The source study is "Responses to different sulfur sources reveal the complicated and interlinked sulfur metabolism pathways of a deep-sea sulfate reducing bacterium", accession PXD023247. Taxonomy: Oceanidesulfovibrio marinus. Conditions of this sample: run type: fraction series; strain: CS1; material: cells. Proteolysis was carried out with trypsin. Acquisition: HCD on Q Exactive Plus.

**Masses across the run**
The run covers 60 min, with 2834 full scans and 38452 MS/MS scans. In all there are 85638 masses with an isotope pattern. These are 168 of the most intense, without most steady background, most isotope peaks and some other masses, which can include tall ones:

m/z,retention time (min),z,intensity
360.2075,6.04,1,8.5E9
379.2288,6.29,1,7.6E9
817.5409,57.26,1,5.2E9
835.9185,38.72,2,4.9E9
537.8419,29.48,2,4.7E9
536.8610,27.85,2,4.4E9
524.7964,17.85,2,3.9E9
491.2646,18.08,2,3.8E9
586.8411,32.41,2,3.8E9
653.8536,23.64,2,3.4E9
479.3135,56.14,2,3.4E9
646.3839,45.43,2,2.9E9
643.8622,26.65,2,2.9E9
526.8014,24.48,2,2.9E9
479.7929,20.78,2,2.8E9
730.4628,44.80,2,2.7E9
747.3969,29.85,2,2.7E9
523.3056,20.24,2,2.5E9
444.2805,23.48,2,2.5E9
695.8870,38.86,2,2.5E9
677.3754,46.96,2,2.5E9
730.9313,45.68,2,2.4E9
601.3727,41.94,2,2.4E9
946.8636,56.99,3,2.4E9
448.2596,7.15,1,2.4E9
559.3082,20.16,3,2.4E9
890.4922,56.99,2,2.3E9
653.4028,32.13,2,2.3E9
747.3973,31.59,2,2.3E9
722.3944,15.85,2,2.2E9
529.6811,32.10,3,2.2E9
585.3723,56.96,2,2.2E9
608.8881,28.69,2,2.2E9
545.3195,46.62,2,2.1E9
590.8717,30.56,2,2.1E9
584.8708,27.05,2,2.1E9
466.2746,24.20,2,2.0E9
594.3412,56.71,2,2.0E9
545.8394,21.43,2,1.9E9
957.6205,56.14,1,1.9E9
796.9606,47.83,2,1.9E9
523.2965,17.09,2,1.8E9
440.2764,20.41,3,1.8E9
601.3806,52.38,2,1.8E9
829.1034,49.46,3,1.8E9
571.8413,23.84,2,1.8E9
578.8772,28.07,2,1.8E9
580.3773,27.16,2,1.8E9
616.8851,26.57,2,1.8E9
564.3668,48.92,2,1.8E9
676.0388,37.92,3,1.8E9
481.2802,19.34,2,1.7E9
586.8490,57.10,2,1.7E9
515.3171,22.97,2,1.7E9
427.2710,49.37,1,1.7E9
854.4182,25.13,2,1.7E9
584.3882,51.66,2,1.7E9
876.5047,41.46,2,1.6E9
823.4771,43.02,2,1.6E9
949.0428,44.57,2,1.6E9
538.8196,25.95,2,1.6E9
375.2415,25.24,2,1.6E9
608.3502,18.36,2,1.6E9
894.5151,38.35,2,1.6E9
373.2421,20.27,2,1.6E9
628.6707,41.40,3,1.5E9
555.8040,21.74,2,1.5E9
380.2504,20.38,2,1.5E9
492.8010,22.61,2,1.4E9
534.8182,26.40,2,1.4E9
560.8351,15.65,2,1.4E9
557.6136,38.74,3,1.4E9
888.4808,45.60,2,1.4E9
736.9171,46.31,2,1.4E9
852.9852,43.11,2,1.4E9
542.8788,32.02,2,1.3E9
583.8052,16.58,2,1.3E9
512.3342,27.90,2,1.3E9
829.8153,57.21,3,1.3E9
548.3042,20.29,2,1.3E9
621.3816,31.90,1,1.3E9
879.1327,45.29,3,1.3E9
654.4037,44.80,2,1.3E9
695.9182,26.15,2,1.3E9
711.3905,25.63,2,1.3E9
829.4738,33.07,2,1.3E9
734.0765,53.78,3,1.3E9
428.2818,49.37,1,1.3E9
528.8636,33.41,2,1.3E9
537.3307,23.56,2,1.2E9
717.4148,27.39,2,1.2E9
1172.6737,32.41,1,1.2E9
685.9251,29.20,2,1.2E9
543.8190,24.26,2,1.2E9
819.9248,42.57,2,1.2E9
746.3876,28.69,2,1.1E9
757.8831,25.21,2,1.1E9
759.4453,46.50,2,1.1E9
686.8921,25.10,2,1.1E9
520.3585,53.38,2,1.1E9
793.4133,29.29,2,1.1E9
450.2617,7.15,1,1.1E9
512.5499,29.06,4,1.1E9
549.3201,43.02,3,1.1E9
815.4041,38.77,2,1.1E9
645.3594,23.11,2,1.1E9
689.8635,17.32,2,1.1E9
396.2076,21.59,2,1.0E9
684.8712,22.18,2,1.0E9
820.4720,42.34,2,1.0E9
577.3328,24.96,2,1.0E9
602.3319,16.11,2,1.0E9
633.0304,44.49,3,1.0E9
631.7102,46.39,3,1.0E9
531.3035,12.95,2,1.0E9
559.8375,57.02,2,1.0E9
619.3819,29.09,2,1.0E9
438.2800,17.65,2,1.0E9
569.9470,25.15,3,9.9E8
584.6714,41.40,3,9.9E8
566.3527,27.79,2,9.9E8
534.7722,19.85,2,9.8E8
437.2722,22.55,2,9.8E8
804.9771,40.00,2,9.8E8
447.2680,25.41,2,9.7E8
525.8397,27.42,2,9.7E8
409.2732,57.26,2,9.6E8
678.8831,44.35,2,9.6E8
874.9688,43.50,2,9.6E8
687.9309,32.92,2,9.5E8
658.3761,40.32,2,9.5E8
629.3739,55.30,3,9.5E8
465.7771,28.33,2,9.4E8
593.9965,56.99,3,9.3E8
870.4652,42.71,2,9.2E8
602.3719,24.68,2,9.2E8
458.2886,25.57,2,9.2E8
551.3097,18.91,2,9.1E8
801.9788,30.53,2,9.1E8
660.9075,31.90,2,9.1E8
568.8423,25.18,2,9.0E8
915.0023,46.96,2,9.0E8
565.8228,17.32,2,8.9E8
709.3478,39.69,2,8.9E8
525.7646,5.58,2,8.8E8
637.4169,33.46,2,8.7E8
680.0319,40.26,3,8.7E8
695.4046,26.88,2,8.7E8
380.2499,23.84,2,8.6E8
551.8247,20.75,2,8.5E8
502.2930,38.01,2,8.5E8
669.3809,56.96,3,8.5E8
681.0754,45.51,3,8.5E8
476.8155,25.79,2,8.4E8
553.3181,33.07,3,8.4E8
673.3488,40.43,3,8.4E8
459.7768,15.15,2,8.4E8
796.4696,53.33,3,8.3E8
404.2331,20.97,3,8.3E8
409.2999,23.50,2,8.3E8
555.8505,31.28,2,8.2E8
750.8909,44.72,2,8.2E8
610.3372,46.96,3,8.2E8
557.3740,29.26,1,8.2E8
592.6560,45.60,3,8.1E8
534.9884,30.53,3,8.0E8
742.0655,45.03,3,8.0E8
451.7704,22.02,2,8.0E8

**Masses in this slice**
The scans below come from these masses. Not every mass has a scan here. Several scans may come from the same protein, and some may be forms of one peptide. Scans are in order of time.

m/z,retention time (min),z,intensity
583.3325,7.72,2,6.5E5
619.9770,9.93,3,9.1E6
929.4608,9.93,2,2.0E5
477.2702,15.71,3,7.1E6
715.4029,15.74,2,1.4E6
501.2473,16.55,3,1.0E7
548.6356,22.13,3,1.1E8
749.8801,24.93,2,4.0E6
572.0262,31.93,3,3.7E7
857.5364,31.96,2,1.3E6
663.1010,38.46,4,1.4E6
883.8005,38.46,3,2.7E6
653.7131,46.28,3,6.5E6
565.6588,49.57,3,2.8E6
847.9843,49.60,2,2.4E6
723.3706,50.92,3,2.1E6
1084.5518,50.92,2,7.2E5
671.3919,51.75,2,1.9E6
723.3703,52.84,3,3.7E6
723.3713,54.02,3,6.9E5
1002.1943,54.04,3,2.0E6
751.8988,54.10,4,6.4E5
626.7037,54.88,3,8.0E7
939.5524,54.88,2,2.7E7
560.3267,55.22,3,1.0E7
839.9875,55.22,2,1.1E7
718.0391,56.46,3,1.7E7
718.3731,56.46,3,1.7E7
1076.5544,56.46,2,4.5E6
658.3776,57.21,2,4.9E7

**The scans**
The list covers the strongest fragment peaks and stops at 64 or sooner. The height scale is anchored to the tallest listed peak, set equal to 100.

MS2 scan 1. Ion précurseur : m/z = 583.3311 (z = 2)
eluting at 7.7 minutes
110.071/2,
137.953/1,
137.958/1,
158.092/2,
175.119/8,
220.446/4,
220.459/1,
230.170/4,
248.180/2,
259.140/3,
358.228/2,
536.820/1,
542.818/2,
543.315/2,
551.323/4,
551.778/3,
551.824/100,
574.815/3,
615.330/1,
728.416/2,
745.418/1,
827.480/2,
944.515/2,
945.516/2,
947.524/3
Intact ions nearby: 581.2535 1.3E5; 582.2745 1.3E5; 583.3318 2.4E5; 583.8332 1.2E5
Annotation: nothing assigned
Candidate: unidentified

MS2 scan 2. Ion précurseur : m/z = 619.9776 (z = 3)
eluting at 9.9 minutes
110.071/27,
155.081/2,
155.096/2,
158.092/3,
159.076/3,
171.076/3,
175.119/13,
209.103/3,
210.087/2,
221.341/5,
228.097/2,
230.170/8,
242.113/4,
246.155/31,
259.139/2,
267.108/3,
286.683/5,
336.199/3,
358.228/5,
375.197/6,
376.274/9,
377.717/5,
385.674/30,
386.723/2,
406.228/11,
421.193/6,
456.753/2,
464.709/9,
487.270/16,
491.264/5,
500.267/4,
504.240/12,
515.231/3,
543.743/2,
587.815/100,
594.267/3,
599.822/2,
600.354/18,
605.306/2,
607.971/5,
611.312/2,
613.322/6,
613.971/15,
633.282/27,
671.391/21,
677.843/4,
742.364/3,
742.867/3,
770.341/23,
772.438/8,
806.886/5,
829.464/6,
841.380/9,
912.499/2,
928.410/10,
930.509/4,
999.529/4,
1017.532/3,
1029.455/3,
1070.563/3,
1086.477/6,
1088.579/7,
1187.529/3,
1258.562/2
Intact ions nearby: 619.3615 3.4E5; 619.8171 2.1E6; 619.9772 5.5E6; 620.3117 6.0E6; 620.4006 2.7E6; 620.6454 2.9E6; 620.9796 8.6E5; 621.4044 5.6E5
Annotation: 175.119 y1+ | 246.155 y2+ | 375.197 y3+ | 504.240 y4+ | 633.282 y5+ | 770.341 y6+ | 385.674 y6++ | 841.380 y7+ | 421.193 y7++ | 928.410 y8+ | 464.709 y8++ | 1029.455 y9+ | 515.231 y9++ | 1086.477 y10+ | 543.743 y10++ | 1187.529 y11+ | 594.267 y11++ | 1258.562 y12+ | 358.228 b1+ | 487.270 b2+ | 600.354 b3+ | 671.391 b4+ | 772.438 b5+ | 829.464 b6+ | 930.509 b7+ | 1017.532 b8+ | 1088.579 b9+ | 613.322 b10++ | 677.843 b11++ | 742.364 b12++ | 806.886 b13++ | 158.092 y1-NH3+ | 912.499 b7-H2O+ | 999.529 b8-H2O+ | 1070.563 b9-H2O+ | 613.971 prec-H2O+++ | 159.076 int TG | 209.103 int AH | 267.108 int HE | 110.071 Imm-H | 230.170 intact tag | 742.867 b12++ iso1
Candidate: [TMT6plex]-QEIATGTSAHEEEAR
Confidence: secure
Other possibilities: none

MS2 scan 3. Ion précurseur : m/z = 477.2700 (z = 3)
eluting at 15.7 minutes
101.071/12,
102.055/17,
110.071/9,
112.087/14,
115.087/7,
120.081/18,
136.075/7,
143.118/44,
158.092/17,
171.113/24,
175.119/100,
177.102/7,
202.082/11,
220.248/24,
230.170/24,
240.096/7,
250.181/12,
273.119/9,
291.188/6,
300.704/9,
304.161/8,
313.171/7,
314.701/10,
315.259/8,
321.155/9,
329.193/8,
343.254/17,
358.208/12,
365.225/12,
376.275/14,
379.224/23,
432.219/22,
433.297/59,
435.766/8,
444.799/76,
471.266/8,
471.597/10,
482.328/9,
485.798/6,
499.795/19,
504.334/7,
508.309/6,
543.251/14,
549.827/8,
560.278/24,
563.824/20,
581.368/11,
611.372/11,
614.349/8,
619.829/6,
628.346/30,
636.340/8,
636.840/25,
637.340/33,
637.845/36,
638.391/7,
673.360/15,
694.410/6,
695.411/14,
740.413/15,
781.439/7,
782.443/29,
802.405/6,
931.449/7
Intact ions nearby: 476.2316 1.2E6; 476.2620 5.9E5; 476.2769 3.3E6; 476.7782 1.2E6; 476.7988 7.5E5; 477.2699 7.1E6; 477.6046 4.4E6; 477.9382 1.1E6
Annotation: 175.119 y1+ | 304.161 y2+ | 432.219 y3+ | 560.278 y4+ | 673.360 y5+ | 802.405 y6+ | 931.449 y7+ | 343.254 b1+ | 250.181 b2++ | 314.701 b3++ | 379.224 b4++ | 435.766 b5++ | 499.795 b6++ | 563.824 b7++ | 628.346 b8++ | 158.092 y1-NH3+ | 543.251 y4-NH3+ | 482.328 b2-NH3+ | 611.372 b3-NH3+ | 740.413 b4-NH3+ | 619.829 b8-NH3++ | 315.259 a1+ | 471.266 prec-H2O+++ | 471.597 prec-NH3+++ | 101.071 Imm-Q | 102.055 Imm-E | 112.087 Imm-R-NH3 | 230.170 intact tag
Candidate: [TMT6plex]-LREELQQER
Confidence: secure
Other possibilities: none

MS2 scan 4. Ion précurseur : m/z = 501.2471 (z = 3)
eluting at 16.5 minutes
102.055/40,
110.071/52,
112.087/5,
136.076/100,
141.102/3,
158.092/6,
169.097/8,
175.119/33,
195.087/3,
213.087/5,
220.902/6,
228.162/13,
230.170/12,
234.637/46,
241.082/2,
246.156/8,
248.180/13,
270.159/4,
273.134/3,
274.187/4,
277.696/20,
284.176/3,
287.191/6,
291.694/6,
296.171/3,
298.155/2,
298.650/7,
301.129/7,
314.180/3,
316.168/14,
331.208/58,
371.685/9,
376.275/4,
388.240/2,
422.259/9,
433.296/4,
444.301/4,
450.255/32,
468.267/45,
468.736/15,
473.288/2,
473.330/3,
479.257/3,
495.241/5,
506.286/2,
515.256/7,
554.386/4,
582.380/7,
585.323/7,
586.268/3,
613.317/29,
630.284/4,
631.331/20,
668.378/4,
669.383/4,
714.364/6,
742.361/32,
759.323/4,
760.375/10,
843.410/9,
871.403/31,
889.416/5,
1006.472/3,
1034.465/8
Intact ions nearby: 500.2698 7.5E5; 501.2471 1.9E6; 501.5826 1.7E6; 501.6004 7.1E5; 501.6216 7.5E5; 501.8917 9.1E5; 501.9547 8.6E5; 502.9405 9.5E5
Annotation: 175.119 y1+ | 274.187 y2+ | 331.208 y3+ | 468.267 y4+ | 234.637 y4++ | 631.331 y5+ | 316.168 y5++ | 760.375 y6+ | 889.416 y7+ | 287.191 b1+ | 450.255 b2+ | 613.317 b3+ | 742.361 b4+ | 871.403 b5+ | 1034.465 b6+ | 586.268 b7++ | 158.092 y1-NH3+ | 314.180 y3-NH3+ | 371.685 y6-H2O++ | 422.259 a2+ | 585.323 a3+ | 714.364 a4+ | 843.410 a5+ | 1006.472 a6+ | 495.241 prec-H2O+++ | 195.087 int HG | 273.134 int YH-CO | 301.129 int YH | 102.055 Imm-E | 110.071 Imm-H | 112.087 Imm-R-NH3 | 136.076 Imm-Y | 230.170 intact tag
Candidate: [TMT6plex]-GYYEEYHGVR
Confidence: secure
Other possibilities: none

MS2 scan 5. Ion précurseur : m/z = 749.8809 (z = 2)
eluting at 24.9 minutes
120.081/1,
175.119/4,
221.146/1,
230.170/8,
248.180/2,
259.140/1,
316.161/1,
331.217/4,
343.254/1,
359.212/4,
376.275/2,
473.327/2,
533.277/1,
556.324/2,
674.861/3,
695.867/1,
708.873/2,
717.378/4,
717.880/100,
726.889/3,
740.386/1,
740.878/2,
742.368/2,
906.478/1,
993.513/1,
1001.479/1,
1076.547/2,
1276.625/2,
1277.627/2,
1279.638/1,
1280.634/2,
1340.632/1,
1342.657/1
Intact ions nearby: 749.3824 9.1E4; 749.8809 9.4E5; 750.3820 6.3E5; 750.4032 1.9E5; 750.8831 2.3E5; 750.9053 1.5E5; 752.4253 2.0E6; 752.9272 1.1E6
Annotation: 175.119 y1+ | 906.478 y9+ | 993.513 y10+ | 359.212 b1+ | 259.140 y2-NH3+ | 316.161 y3-NH3+ | 1076.547 y11-CH4SO+ | 1001.479 b8-H2O+ | 331.217 a1+ | 717.880 prec-CH4SO++ | 740.878 prec-H2O++ | 120.081 Imm-F | 230.170 intact tag
Candidate: [TMT6plex]-EM[Oxidation]SAANLGFGTR
Confidence: probable
Other possibilities: none

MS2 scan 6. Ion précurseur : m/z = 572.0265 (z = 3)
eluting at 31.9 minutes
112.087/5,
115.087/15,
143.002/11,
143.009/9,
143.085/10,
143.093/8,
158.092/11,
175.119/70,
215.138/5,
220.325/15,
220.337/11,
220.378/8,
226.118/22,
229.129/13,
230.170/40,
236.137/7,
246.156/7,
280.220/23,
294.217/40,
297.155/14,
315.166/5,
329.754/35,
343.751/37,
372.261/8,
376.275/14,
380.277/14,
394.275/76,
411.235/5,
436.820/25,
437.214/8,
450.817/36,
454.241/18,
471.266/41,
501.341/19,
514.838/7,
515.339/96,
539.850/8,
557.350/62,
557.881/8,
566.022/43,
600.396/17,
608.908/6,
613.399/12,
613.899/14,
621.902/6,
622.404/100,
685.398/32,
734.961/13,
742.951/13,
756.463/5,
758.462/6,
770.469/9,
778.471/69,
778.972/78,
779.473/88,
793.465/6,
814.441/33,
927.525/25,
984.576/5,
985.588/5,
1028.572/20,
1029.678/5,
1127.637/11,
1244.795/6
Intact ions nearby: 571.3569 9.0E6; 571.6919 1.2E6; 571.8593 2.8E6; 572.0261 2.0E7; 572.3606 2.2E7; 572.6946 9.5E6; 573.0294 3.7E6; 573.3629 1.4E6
Annotation: 175.119 y1+ | 246.156 y2+ | 471.266 y4+ | 236.137 y4++ | 685.398 y6+ | 814.441 y7+ | 927.525 y8+ | 1028.572 y9+ | 1127.637 y10+ | 294.217 b1++ | 343.751 b2++ | 394.275 b3++ | 450.817 b4++ | 1029.678 b5+ | 515.339 b5++ | 622.404 b7++ | 734.961 b9++ | 158.092 y1-NH3+ | 229.129 y2-NH3+ | 454.241 y4-NH3+ | 613.399 b7-H2O++ | 566.022 prec-H2O+++ | 215.138 int TL | 226.118 int PQ | 297.155 int PQA | 112.087 Imm-R-NH3 | 230.170 intact tag | 613.899 b7-H2O++ iso1
Candidate: [TMT6plex]-K[TMT6plex]VTLELTPQAR
Confidence: secure
Other possibilities: none

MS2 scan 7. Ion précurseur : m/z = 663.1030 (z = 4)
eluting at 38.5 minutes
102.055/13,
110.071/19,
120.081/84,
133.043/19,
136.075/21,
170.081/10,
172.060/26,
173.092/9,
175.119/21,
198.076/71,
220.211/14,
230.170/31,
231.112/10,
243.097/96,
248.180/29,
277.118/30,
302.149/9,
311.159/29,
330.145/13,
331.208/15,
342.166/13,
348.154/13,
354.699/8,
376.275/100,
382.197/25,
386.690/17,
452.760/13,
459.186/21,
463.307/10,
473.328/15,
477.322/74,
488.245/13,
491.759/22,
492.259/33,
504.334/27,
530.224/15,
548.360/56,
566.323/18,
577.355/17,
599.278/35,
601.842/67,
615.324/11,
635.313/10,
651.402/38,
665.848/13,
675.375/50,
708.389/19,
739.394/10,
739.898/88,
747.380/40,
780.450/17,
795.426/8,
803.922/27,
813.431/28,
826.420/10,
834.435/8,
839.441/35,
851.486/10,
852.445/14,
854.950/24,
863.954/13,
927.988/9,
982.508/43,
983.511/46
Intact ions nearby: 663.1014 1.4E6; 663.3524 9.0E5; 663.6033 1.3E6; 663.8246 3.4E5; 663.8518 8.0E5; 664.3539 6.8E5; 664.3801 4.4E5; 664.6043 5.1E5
Annotation: 376.275 y1+ | 477.322 y2+ | 548.360 y3+ | 708.389 y4+ | 354.699 y4++ | 795.426 y5+ | 852.445 y6+ | 452.760 b4++ | 566.323 b6++ | 601.842 b7++ | 675.375 b8++ | 739.898 b9++ | 813.431 b10++ | 863.954 b11++ | 927.988 b13++ | 834.435 y6-H2O+ | 854.950 b11-H2O++ | 330.145 int AFE-H2O | 348.154 int AFE | 102.055 Imm-E | 120.081 Imm-F | 133.043 Imm-C(cam) | 230.170 intact tag
Candidate: [TMT6plex]-SK[TMT6plex]DDNLAFEFTAGSC[Carbamidomethyl]ATK[TMT6plex]
Confidence: secure
Other possibilities: none

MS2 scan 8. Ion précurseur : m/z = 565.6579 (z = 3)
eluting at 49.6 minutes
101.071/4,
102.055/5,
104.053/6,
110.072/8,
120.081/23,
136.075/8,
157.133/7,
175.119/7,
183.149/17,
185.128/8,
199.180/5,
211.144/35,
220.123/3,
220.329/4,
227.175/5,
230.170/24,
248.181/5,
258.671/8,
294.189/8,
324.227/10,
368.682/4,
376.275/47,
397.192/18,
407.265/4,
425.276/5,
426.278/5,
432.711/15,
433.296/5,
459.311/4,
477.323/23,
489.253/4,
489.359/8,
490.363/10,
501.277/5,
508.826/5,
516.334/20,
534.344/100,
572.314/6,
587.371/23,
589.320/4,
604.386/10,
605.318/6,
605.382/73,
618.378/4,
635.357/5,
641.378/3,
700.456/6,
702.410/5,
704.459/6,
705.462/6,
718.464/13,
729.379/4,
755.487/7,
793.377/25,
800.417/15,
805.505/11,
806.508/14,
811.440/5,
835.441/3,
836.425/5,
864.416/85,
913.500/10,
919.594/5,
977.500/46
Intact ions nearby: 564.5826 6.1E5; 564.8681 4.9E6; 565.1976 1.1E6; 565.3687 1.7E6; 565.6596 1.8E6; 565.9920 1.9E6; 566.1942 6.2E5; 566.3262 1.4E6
Annotation: 376.275 y1+ | 477.323 y2+ | 534.344 y3+ | 605.382 y4+ | 718.464 y5+ | 605.318 b3+ | 793.377 b5+ | 864.416 b6+ | 977.500 b7+ | 459.311 y2-H2O+ | 516.334 y3-H2O+ | 258.671 y3-H2O++ | 587.371 y4-H2O+ | 294.189 y4-H2O++ | 700.456 y5-H2O+ | 729.379 b5-CH4SO+ | 800.417 b6-CH4SO+ | 913.500 b7-CH4SO+ | 836.425 a6+ | 157.133 int AL-CO | 185.128 int AL | 199.180 int LL-CO | 227.175 int LL | 104.053 Imm-M | 230.170 intact tag
Candidate: [TMT6plex]-M[Oxidation]LDMGALLAGTK[TMT6plex]
Confidence: favoured
Other possibilities: [TMT6plex]-MLDM[Oxidation]GALLAGTK[TMT6plex] (outside chance)
These differ only in where the modification sits.

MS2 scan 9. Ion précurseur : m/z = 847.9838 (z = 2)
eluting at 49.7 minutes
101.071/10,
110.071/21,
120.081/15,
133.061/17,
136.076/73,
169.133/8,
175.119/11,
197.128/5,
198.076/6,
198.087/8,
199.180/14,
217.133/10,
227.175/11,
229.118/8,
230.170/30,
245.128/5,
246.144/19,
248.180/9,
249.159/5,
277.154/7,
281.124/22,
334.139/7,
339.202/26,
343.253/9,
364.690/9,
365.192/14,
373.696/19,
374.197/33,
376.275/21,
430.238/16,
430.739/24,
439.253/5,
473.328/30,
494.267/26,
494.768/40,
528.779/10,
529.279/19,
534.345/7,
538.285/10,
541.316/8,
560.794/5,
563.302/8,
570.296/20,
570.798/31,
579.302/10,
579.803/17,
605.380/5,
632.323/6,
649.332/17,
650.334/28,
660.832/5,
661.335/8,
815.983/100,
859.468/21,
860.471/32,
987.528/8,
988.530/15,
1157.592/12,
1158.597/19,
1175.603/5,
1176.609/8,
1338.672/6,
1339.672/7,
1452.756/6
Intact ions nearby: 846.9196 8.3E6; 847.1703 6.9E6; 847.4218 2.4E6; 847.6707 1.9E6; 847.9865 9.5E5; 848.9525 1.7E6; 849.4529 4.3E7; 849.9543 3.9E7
Annotation: 376.275 y1+ | 534.345 y3+ | 605.380 y4+ | 541.316 b3-CH4SO+ | 815.983 prec-CH4SO++ | 230.170 intact tag
Candidate: [TMT6plex]-M[Oxidation]LDMGALLAGTK[TMT6plex]
Confidence: outside chance
Other possibilities: [TMT6plex]-MLDM[Oxidation]GALLAGTK[TMT6plex] (outside chance)
These differ only in where the modification sits.

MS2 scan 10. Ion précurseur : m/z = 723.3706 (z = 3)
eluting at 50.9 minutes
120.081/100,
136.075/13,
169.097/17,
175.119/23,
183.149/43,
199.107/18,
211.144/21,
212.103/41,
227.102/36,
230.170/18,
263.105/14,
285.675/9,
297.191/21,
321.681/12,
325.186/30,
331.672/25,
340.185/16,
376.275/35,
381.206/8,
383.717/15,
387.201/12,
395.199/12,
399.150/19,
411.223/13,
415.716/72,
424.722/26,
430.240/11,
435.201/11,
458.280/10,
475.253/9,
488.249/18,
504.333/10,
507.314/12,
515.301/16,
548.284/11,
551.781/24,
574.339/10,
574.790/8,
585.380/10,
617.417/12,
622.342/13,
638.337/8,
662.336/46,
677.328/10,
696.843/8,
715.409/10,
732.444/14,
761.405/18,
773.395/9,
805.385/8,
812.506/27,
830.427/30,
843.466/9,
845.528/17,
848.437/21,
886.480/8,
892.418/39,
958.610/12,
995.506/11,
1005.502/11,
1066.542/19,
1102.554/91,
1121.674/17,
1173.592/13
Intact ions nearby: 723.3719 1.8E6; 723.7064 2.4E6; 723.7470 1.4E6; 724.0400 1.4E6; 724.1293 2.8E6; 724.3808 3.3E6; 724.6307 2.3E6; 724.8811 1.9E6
Annotation: 175.119 y1+ | 435.201 y3+ | 548.284 y4+ | 677.328 y5+ | 805.385 y6+ | 892.418 y7+ | 1005.502 y8+ | 1102.554 y9+ | 551.781 y9++ | 1173.592 y10+ | 458.280 b2+ | 515.301 b3+ | 662.336 b4+ | 761.405 b5+ | 848.437 b6+ | 995.506 b7+ | 1066.542 b8+ | 830.427 b6-H2O+ | 120.081 Imm-F | 230.170 intact tag
Candidate: [TMT6plex]-LDGM[Oxidation]VSFAPLSQEIMER
Confidence: secure
Other possibilities: none
Probably mixed in: [TMT6plex]-ILEINPAFAQQTALSPAR [z=3] - 430.240 y4+ | 585.380 b3+ | 715.409 y7+ | 812.506 b5+ | 843.466 y8+

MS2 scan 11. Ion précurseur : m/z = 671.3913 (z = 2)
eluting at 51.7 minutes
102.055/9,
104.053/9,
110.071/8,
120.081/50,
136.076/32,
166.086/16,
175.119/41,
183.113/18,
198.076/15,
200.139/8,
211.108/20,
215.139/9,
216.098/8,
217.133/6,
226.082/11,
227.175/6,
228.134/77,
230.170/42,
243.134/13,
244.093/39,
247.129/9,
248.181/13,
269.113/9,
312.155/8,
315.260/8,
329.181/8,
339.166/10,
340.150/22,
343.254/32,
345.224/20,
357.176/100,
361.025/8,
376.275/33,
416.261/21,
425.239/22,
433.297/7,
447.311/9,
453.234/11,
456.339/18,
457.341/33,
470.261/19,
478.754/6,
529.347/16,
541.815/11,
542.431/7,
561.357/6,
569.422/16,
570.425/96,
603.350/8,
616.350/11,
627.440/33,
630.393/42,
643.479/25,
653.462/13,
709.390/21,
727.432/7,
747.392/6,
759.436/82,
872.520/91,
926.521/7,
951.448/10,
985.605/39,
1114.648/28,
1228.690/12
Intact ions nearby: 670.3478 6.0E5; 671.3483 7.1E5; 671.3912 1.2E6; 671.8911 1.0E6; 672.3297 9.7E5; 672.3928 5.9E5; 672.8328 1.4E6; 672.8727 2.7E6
Annotation: 175.119 y1+ | 345.224 y3+ | 416.261 y4+ | 529.347 y5+ | 630.393 y6+ | 759.436 y7+ | 872.520 y8+ | 985.605 y9+ | 1114.648 y10+ | 1228.690 y11+ | 228.134 b2+ | 357.176 b3+ | 470.261 b4+ | 926.521 b8+ | 211.108 b2-NH3+ | 339.166 b3-H2O+ | 340.150 b3-NH3+ | 453.234 b4-NH3+ | 200.139 a2+ | 329.181 a3+ | 215.139 int TL | 216.098 int NE-CO | 226.082 int NE-H2O | 227.175 int LL | 243.134 int EL | 244.093 int NE | 102.055 Imm-E
Candidate: INELLETLAGLR
Confidence: secure
Other possibilities: none

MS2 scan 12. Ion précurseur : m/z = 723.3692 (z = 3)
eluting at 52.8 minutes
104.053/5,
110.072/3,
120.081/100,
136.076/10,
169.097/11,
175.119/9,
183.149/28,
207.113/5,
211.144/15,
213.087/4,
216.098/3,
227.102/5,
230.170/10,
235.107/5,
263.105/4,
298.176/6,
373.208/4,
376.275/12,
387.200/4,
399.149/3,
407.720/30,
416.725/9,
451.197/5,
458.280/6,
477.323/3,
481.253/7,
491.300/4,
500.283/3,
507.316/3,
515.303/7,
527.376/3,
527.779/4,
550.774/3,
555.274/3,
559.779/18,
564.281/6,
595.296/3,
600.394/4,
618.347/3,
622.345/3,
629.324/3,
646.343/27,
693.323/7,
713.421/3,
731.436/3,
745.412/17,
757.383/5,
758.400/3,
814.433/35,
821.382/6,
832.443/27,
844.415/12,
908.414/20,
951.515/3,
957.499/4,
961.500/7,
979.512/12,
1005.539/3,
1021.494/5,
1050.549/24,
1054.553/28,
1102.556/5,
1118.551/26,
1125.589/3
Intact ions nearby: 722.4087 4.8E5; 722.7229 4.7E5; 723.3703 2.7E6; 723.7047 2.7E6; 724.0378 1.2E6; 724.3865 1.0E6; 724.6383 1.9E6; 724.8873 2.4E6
The same precursor as scan 10, but 2 min later. A modification may sit on another residue here, which would move the fragments between the two sites. Recurring here: scan 10's b2+, b3+ and y1+.
Annotation: 175.119 y1+ | 451.197 y3+ | 564.281 y4+ | 693.323 y5+ | 821.382 y6+ | 908.414 y7+ | 1021.494 y8+ | 1118.551 y9+ | 559.779 y9++ | 595.296 y10++ | 458.280 b2+ | 515.303 b3+ | 646.343 b4+ | 745.412 b5+ | 832.443 b6+ | 979.512 b7+ | 1050.549 b8+ | 387.200 y3-CH4SO+ | 500.283 y4-CH4SO+ | 629.324 y5-CH4SO+ | 757.383 y6-CH4SO+ | 844.415 y7-CH4SO+ | 957.499 y8-CH4SO+ | 1054.553 y9-CH4SO+ | 527.779 y9-CH4SO++ | 550.774 y9-H2O++ | 1125.589 y10-CH4SO+ | 814.433 b6-H2O+ | 961.500 b7-H2O+ | 618.347 a4+ | 951.515 a7+ | 169.097 int AP | 183.149 int PL-CO | 207.113 int SF-CO | 211.144 int PL | 216.098 int SQ | 235.107 int SF | 298.176 int PLS | 555.274 int PLSQE | 104.053 Imm-M | 120.081 Imm-F | 230.170 intact tag
Candidate: [TMT6plex]-LDGMVSFAPLSQEIM[Oxidation]ER
Confidence: secure
Other possibilities: none

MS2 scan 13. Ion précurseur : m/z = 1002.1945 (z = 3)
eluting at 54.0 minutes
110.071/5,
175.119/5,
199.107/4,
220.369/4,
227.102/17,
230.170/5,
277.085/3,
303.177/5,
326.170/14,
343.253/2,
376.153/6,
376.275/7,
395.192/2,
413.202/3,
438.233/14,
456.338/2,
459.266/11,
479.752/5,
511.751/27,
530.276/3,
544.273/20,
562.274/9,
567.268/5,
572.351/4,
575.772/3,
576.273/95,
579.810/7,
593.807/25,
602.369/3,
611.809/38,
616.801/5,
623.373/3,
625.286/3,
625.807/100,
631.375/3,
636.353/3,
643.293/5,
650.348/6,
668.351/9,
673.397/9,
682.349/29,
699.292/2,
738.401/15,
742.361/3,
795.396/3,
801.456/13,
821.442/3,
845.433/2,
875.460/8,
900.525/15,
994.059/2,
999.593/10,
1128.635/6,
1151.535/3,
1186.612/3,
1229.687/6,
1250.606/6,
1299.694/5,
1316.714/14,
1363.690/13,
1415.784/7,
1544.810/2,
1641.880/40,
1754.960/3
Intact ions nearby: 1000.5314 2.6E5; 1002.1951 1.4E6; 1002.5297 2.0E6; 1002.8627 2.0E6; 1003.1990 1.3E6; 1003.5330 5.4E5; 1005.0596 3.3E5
Annotation: 175.119 y1+ | 303.177 y2+ | 459.266 y4+ | 572.351 y5+ | 673.397 y6+ | 801.456 y7+ | 900.525 y8+ | 999.593 y9+ | 1128.635 y10+ | 1229.687 y11+ | 1316.714 y12+ | 1415.784 y13+ | 1641.880 y15+ | 821.442 y15++ | 1754.960 y16+ | 623.373 b3+ | 738.401 b4+ | 875.460 b5+ | 438.233 b5++ | 511.751 b6++ | 1151.535 b7+ | 576.273 b7++ | 1250.606 b8+ | 625.807 b8++ | 1363.690 b9+ | 682.349 b9++ | 795.396 b11++ | 1299.694 y12-NH3+ | 650.348 y12-NH3++ | 567.268 b7-H2O++ | 1186.612 b8-CH4SO+ | 616.801 b8-H2O++ | 199.107 int PE-CO | 227.102 int PE | 277.085 int M[Oxidation]E | 326.170 int PEV | 376.153 int M[Oxidation]EV | 413.202 int PEVS | 643.293 int PEVSTE | 110.071 Imm-H | 230.170 intact tag
Candidate: [TMT6plex]-FFVDHM[Oxidation]EVIPEVSTEVVQTLGVQR
Confidence: secure
Other possibilities: none

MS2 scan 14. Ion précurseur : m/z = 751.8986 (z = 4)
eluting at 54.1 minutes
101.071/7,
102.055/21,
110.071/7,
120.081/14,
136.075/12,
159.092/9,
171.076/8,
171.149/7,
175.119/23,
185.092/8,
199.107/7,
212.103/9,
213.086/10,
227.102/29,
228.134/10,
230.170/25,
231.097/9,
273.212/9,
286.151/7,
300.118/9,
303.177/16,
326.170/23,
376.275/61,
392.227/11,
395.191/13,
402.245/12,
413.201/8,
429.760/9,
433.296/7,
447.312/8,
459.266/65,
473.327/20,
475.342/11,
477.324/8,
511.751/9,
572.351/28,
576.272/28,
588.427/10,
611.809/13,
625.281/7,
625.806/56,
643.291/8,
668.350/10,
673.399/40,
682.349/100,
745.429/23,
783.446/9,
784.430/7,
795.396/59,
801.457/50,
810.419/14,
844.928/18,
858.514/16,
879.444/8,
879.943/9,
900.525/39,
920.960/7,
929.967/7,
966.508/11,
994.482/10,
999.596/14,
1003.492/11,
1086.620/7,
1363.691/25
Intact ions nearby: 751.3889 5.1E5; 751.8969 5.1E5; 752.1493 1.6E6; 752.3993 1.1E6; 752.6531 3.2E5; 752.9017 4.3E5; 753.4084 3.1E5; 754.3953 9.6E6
The same neutral mass as scan 13, at another charge and at about the same time. Shared peaks include scan 13's y1+, y2+, y4+, y5+, y6+, y7+, y8+ and y9+.
Annotation: 175.119 y1+ | 303.177 y2+ | 402.245 y3+ | 459.266 y4+ | 572.351 y5+ | 673.399 y6+ | 801.457 y7+ | 900.525 y8+ | 999.596 y9+ | 511.751 b6++ | 576.272 b7++ | 625.806 b8++ | 1363.691 b9+ | 682.349 b9++ | 795.396 b11++ | 844.928 b12++ | 1003.492 b15++ | 286.151 y2-NH3+ | 783.446 y7-H2O+ | 784.430 y7-NH3+ | 392.227 y7-H2O++ | 879.444 b13-H2O++ | 929.967 b14-H2O++ | 994.482 b15-H2O++ | 199.107 int PE-CO | 213.086 int TE-H2O | 227.102 int PE | 228.134 int VQ | 231.097 int TE | 326.170 int PEV | 413.201 int PEVS | 643.291 int PEVSTE | 101.071 Imm-Q | 102.055 Imm-E | 110.071 Imm-H | 120.081 Imm-F | 230.170 intact tag | 879.943 b13-H2O++ iso1
Candidate: [TMT6plex]-FFVDHM[Oxidation]EVIPEVSTEVVQTLGVQR
Confidence: secure
Other possibilities: none

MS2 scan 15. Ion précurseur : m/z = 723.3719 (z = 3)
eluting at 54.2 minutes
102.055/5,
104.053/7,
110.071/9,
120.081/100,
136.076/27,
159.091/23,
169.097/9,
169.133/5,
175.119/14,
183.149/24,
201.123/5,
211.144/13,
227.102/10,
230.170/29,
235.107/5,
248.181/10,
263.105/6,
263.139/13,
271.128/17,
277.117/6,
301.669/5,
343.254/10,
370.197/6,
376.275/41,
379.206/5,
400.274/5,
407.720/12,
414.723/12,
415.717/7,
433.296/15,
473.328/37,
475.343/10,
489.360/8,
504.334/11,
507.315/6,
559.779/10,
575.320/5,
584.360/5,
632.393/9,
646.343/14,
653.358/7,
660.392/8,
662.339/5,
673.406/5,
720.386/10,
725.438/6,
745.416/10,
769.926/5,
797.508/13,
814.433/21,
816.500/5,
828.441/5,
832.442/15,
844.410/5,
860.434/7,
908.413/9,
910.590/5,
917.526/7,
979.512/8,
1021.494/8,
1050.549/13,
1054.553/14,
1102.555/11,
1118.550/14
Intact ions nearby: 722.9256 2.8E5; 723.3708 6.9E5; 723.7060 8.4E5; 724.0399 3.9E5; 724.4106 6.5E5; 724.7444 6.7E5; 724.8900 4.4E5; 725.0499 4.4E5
The same precursor as scan 12. Recurring here: scan 12's b6+, b7+, b8+, y1+, y7+, y8+, y9+ and y9++.
Annotation: 175.119 y1+ | 908.413 y7+ | 1021.494 y8+ | 1118.550 y9+ | 559.779 y9++ | 343.254 b1+ | 646.343 b4+ | 745.416 b5+ | 832.442 b6+ | 979.512 b7+ | 1050.549 b8+ | 844.410 y7-CH4SO+ | 1054.553 y9-CH4SO+ | 814.433 b6-H2O+ | 102.055 Imm-E | 104.053 Imm-M | 120.081 Imm-F | 230.170 intact tag
Candidate: [TMT6plex]-LDGMVSFAPLSQEIM[Oxidation]ER
Confidence: secure
Other possibilities: none

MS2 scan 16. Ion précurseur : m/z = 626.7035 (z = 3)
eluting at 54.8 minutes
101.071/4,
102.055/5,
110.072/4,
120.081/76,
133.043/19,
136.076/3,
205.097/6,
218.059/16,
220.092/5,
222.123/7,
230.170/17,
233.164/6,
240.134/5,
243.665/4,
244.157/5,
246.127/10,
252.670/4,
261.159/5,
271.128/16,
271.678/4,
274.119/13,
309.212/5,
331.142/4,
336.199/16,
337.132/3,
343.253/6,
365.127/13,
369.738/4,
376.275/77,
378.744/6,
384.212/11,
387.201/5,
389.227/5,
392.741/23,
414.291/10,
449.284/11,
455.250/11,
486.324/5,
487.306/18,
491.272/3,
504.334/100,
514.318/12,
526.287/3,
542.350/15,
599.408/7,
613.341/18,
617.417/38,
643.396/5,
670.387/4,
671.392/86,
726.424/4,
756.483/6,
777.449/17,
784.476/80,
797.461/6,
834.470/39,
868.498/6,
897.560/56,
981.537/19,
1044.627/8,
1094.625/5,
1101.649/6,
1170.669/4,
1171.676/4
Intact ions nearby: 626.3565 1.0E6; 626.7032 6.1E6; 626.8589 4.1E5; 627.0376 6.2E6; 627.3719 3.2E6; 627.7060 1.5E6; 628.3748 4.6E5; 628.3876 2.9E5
Annotation: 376.275 y1+ | 504.334 y2+ | 252.670 y2++ | 617.417 y3+ | 309.212 y3++ | 777.449 y4+ | 389.227 y4++ | 834.470 y5+ | 981.537 y6+ | 491.272 y6++ | 1094.625 y7+ | 343.253 b1+ | 414.291 b2+ | 542.350 b3+ | 671.392 b4+ | 784.476 b5+ | 897.560 b6+ | 1044.627 b7+ | 1101.649 b8+ | 486.324 y2-H2O+ | 487.306 y2-NH3+ | 244.157 y2-NH3++ | 599.408 y3-H2O+ | 643.396 a4+ | 756.483 a5+ | 205.097 int FG | 218.059 int GC[Carbamidomethyl] | 233.164 int LF-CO | 261.159 int LF | 331.142 int GC[Carbamidomethyl]L | 365.127 int FGC[Carbamidomethyl] | 101.071 Imm-Q | 102.055 Imm-E | 120.081 Imm-F | 133.043 Imm-C(cam) | 230.170 intact tag
Candidate: [TMT6plex]-LAQEILFGC[Carbamidomethyl]LQK[TMT6plex]
Confidence: secure
Other possibilities: none

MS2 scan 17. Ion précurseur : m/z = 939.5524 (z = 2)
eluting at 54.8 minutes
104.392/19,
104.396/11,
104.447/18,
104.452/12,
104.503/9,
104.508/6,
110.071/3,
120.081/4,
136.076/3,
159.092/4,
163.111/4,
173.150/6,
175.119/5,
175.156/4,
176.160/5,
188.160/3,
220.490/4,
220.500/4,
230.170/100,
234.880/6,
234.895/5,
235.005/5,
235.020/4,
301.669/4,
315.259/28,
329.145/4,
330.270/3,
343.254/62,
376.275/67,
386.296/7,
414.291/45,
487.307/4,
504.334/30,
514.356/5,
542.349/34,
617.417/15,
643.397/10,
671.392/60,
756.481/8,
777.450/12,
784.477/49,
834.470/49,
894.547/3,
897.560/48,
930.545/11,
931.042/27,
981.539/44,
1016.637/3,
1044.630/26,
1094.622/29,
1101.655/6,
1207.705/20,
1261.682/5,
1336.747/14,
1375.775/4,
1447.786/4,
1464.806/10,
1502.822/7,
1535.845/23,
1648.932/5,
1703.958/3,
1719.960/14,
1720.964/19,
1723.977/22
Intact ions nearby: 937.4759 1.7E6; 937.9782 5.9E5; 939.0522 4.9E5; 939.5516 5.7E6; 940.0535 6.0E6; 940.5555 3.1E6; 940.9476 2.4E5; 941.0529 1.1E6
The same neutral mass as scan 16, in a different charge state and at about the same time. Shared peaks include scan 16's b8+, y1+, y2+, y3+, y4+, y5+, y6+ and y7+.
Annotation: 376.275 y1+ | 504.334 y2+ | 617.417 y3+ | 777.450 y4+ | 834.470 y5+ | 981.539 y6+ | 1094.622 y7+ | 1207.705 y8+ | 1336.747 y9+ | 1464.806 y10+ | 1535.845 y11+ | 343.254 b1+ | 414.291 b2+ | 542.349 b3+ | 671.392 b4+ | 784.477 b5+ | 897.560 b6+ | 1044.630 b7+ | 1101.655 b8+ | 1261.682 b9+ | 1502.822 b11+ | 487.307 y2-NH3+ | 1447.786 y10-NH3+ | 315.259 a1+ | 386.296 a2+ | 514.356 a3+ | 643.397 a4+ | 756.481 a5+ | 1016.637 a7+ | 930.545 prec-H2O++ | 931.042 prec-NH3++ | 329.145 int AQE | 120.081 Imm-F | 230.170 intact tag
Candidate: [TMT6plex]-LAQEILFGC[Carbamidomethyl]LQK[TMT6plex]
Confidence: secure
Other possibilities: none

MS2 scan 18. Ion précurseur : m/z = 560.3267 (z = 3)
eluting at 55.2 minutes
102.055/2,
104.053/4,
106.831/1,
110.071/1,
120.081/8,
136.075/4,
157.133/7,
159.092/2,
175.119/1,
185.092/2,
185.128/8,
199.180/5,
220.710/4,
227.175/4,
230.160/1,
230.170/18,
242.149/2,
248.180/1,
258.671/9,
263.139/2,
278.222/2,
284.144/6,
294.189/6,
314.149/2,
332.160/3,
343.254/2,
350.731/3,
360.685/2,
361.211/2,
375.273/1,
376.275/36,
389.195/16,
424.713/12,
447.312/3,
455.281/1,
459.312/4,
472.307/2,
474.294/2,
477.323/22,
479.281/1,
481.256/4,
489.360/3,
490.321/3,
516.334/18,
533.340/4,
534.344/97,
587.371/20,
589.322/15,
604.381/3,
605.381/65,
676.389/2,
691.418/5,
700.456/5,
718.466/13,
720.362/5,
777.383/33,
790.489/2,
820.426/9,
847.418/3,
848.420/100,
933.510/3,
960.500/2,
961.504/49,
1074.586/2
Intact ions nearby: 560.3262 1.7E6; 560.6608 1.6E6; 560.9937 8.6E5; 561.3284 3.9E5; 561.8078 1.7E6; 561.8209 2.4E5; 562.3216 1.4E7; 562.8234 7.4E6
Annotation: 376.275 y1+ | 477.323 y2+ | 534.344 y3+ | 605.381 y4+ | 718.466 y5+ | 361.211 b1+ | 474.294 b2+ | 589.322 b3+ | 720.362 b4+ | 777.383 b5+ | 848.420 b6+ | 961.504 b7+ | 1074.586 b8+ | 459.312 y2-H2O+ | 230.160 y2-H2O++ | 516.334 y3-H2O+ | 258.671 y3-H2O++ | 587.371 y4-H2O+ | 294.189 y4-H2O++ | 700.456 y5-H2O+ | 350.731 y5-H2O++ | 820.426 a6+ | 933.510 a7+ | 157.133 int AL-CO | 185.128 int AL | 199.180 int LL-CO | 227.175 int LL | 242.149 int GAL | 104.053 Imm-M | 230.170 intact tag
Candidate: [TMT6plex]-MLDMGALLAGTK[TMT6plex]
Confidence: secure
Other possibilities: none

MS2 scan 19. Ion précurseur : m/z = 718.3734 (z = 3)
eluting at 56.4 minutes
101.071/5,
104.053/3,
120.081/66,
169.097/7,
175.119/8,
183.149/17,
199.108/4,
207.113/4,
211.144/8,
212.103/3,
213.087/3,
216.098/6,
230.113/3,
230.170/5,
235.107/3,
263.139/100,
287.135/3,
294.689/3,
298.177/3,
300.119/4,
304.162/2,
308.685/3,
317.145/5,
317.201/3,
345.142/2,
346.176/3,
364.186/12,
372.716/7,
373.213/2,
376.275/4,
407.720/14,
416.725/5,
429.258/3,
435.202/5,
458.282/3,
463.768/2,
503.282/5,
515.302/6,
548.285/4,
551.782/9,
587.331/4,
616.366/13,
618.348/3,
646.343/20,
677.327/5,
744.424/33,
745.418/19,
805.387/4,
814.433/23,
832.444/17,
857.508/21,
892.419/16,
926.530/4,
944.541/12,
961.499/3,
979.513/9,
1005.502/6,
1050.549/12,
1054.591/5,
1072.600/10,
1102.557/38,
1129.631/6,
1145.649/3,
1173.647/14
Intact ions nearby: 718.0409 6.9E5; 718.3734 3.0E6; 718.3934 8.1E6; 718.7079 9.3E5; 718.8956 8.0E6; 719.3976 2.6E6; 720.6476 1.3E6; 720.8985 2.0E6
Annotation: 175.119 y1+ | 304.162 y2+ | 435.202 y3+ | 548.285 y4+ | 677.327 y5+ | 805.387 y6+ | 892.419 y7+ | 1005.502 y8+ | 1102.557 y9+ | 551.782 y9++ | 458.282 b2+ | 515.302 b3+ | 646.343 b4+ | 745.418 b5+ | 832.444 b6+ | 979.513 b7+ | 1050.549 b8+ | 287.135 y2-NH3+ | 814.433 b6-H2O+ | 961.499 b7-H2O+ | 618.348 a4+ | 169.097 int AP | 183.149 int PL-CO | 207.113 int SF-CO | 211.144 int PL | 216.098 int SQ | 235.107 int SF | 298.177 int PLS | 345.142 int SQE | 101.071 Imm-Q | 104.053 Imm-M | 120.081 Imm-F | 230.170 intact tag
Candidate: [TMT6plex]-LDGMVSFAPLSQEIMER picked at isotope +1
Confidence: secure
Other possibilities: none

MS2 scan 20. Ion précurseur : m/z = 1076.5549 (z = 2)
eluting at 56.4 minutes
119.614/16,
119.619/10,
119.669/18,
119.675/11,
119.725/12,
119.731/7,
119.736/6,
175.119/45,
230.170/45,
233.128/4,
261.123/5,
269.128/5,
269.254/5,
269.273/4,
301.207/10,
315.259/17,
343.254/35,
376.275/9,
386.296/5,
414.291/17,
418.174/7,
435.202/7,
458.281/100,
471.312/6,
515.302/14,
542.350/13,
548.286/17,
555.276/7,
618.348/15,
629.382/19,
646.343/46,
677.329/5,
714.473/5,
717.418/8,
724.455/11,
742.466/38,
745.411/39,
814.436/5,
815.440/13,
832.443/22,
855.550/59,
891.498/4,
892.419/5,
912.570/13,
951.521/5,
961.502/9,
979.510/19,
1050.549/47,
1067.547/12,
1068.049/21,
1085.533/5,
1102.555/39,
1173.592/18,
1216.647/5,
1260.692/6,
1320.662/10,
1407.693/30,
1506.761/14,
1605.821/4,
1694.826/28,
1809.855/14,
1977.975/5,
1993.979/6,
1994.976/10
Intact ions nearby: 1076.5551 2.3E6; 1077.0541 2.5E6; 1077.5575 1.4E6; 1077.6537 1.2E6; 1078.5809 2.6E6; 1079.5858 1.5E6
Compared with scan 12, this peptide measures about 15.99 Da lighter. The peaks in common include that scan's b2+, b3+, b4+, b5+, b6+, b7+, b8+ and y1+. Shifted by that mass: scan 12's y3+ to 435.202, y4+ to 548.286, y5+ to 677.329, y7+ to 892.419, y9+ to 1102.555.
Annotation: 175.119 y1+ | 435.202 y3+ | 548.286 y4+ | 677.329 y5+ | 892.419 y7+ | 1102.555 y9+ | 1173.592 y10+ | 1320.662 y11+ | 1407.693 y12+ | 1506.761 y13+ | 1694.826 y15+ | 1809.855 y16+ | 343.254 b1+ | 458.281 b2+ | 515.302 b3+ | 646.343 b4+ | 745.411 b5+ | 832.443 b6+ | 979.510 b7+ | 1050.549 b8+ | 1260.692 b10+ | 1977.975 b16+ | 418.174 y3-NH3+ | 1085.533 y9-NH3+ | 814.436 b6-H2O+ | 961.502 b7-H2O+ | 315.259 a1+ | 618.348 a4+ | 717.418 a5+ | 951.521 a7+ | 1067.547 prec-H2O++ | 555.276 int PLSQE | 230.170 intact tag | 1068.049 prec-H2O++ iso1
Candidate: [TMT6plex]-LDGMVSFAPLSQEIMER
Confidence: secure
Other possibilities: none

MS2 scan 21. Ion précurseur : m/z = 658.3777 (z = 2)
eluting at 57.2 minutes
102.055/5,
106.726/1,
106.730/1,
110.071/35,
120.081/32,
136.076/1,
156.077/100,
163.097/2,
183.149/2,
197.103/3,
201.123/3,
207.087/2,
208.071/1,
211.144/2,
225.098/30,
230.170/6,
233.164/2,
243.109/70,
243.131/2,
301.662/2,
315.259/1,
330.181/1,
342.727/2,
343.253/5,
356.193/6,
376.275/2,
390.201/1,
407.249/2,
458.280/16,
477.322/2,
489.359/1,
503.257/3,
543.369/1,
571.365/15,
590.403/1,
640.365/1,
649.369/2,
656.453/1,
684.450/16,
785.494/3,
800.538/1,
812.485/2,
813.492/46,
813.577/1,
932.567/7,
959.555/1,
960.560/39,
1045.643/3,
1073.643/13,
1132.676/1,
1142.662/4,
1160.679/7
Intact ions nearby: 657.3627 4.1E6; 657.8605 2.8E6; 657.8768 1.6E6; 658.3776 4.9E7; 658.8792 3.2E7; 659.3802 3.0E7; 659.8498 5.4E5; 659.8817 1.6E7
Annotation: 156.077 y1+ | 243.109 y2+ | 356.193 y3+ | 503.257 y4+ | 343.253 b1+ | 458.280 b2+ | 571.365 b3+ | 684.450 b4+ | 813.492 b5+ | 960.560 b6+ | 1073.643 b7+ | 1160.679 b8+ | 225.098 y2-H2O+ | 243.131 y4-H2O++ | 1142.662 b8-H2O+ | 315.259 a1+ | 543.369 a3+ | 656.453 a4+ | 785.494 a5+ | 932.567 a6+ | 1045.643 a7+ | 1132.676 a8+ | 649.369 prec-H2O++ | 201.123 int IS | 390.201 int LEF | 102.055 Imm-E | 110.071 Imm-H | 120.081 Imm-F | 230.170 intact tag
Candidate: [TMT6plex]-LDILEFISH
Confidence: secure
Other possibilities: none

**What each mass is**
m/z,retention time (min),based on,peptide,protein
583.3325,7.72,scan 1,not assigned,-
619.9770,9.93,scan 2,[TMT6plex]-QEIATGTSAHEEEAR,zapB
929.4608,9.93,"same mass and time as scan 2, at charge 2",[TMT6plex]-QEIATGTSAHEEEAR,zapB
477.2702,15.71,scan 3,[TMT6plex]-LREELQQER,zapB
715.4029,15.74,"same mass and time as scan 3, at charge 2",[TMT6plex]-LREELQQER,zapB
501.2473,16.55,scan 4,[TMT6plex]-GYYEEYHGVR,clpA
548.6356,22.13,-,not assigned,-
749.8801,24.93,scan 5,[TMT6plex]-EM[Oxidation]SAANLGFGTR,clpA
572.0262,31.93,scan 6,[TMT6plex]-K[TMT6plex]VTLELTPQAR,clpA
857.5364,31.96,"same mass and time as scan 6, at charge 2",[TMT6plex]-K[TMT6plex]VTLELTPQAR,clpA
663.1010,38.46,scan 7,[TMT6plex]-SK[TMT6plex]DDNLAFEFTAGSC[Carbamidomethyl]ATK[TMT6plex],clpA
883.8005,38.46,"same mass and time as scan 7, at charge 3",[TMT6plex]-SK[TMT6plex]DDNLAFEFTAGSC[Carbamidomethyl]ATK[TMT6plex],clpA
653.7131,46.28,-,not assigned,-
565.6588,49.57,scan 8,[TMT6plex]-M[Oxidation]LDMGALLAGTK[TMT6plex] (site uncertain),clpA
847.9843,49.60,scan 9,[TMT6plex]-M[Oxidation]LDMGALLAGTK[TMT6plex] (only a guess),"clpA, if the peptide is right"
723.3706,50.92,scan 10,[TMT6plex]-LDGM[Oxidation]VSFAPLSQEIMER,clpA
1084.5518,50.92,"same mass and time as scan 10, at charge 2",[TMT6plex]-LDGM[Oxidation]VSFAPLSQEIMER,clpA
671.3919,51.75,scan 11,INELLETLAGLR,zapB
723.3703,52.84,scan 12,[TMT6plex]-LDGMVSFAPLSQEIM[Oxidation]ER,clpA
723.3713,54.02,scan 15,[TMT6plex]-LDGMVSFAPLSQEIM[Oxidation]ER,clpA
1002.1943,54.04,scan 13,[TMT6plex]-FFVDHM[Oxidation]EVIPEVSTEVVQTLGVQR,clpA
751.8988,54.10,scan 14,[TMT6plex]-FFVDHM[Oxidation]EVIPEVSTEVVQTLGVQR,clpA
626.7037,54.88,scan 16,[TMT6plex]-LAQEILFGC[Carbamidomethyl]LQK[TMT6plex],clpA
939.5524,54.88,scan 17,[TMT6plex]-LAQEILFGC[Carbamidomethyl]LQK[TMT6plex],clpA
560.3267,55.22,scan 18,[TMT6plex]-MLDMGALLAGTK[TMT6plex],clpA
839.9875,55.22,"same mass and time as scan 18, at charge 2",[TMT6plex]-MLDMGALLAGTK[TMT6plex],clpA
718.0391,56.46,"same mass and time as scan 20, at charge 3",[TMT6plex]-LDGMVSFAPLSQEIMER,clpA
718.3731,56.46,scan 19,[TMT6plex]-LDGMVSFAPLSQEIMER picked at isotope +1,clpA
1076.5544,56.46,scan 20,[TMT6plex]-LDGMVSFAPLSQEIMER,clpA
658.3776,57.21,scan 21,[TMT6plex]-LDILEFISH,clpA

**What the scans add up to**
- Scans 2, 3 and 11: 3 peptides of Cell division protein ZapB (zapB, A0A6P1ZKW4). These scans cover residues 11-22, 30-44 and 46-54 of its 80 residues.
- Scans 4, 5, 6, 7, 8, 10, 12, 13, 14, 15, 16, 17, 18, 19, 20 and 21: 9 peptides of ATP-dependent Clp protease ATP-binding subunit ClpA (clpA, A0A6P1ZJ79). These scans cover residues 61-84, 130-138, 248-259, 364-373, 610-621, 646-662, 679-689, 718-729 and 744-761 of its 778 residues. Scan 9 may belong here too.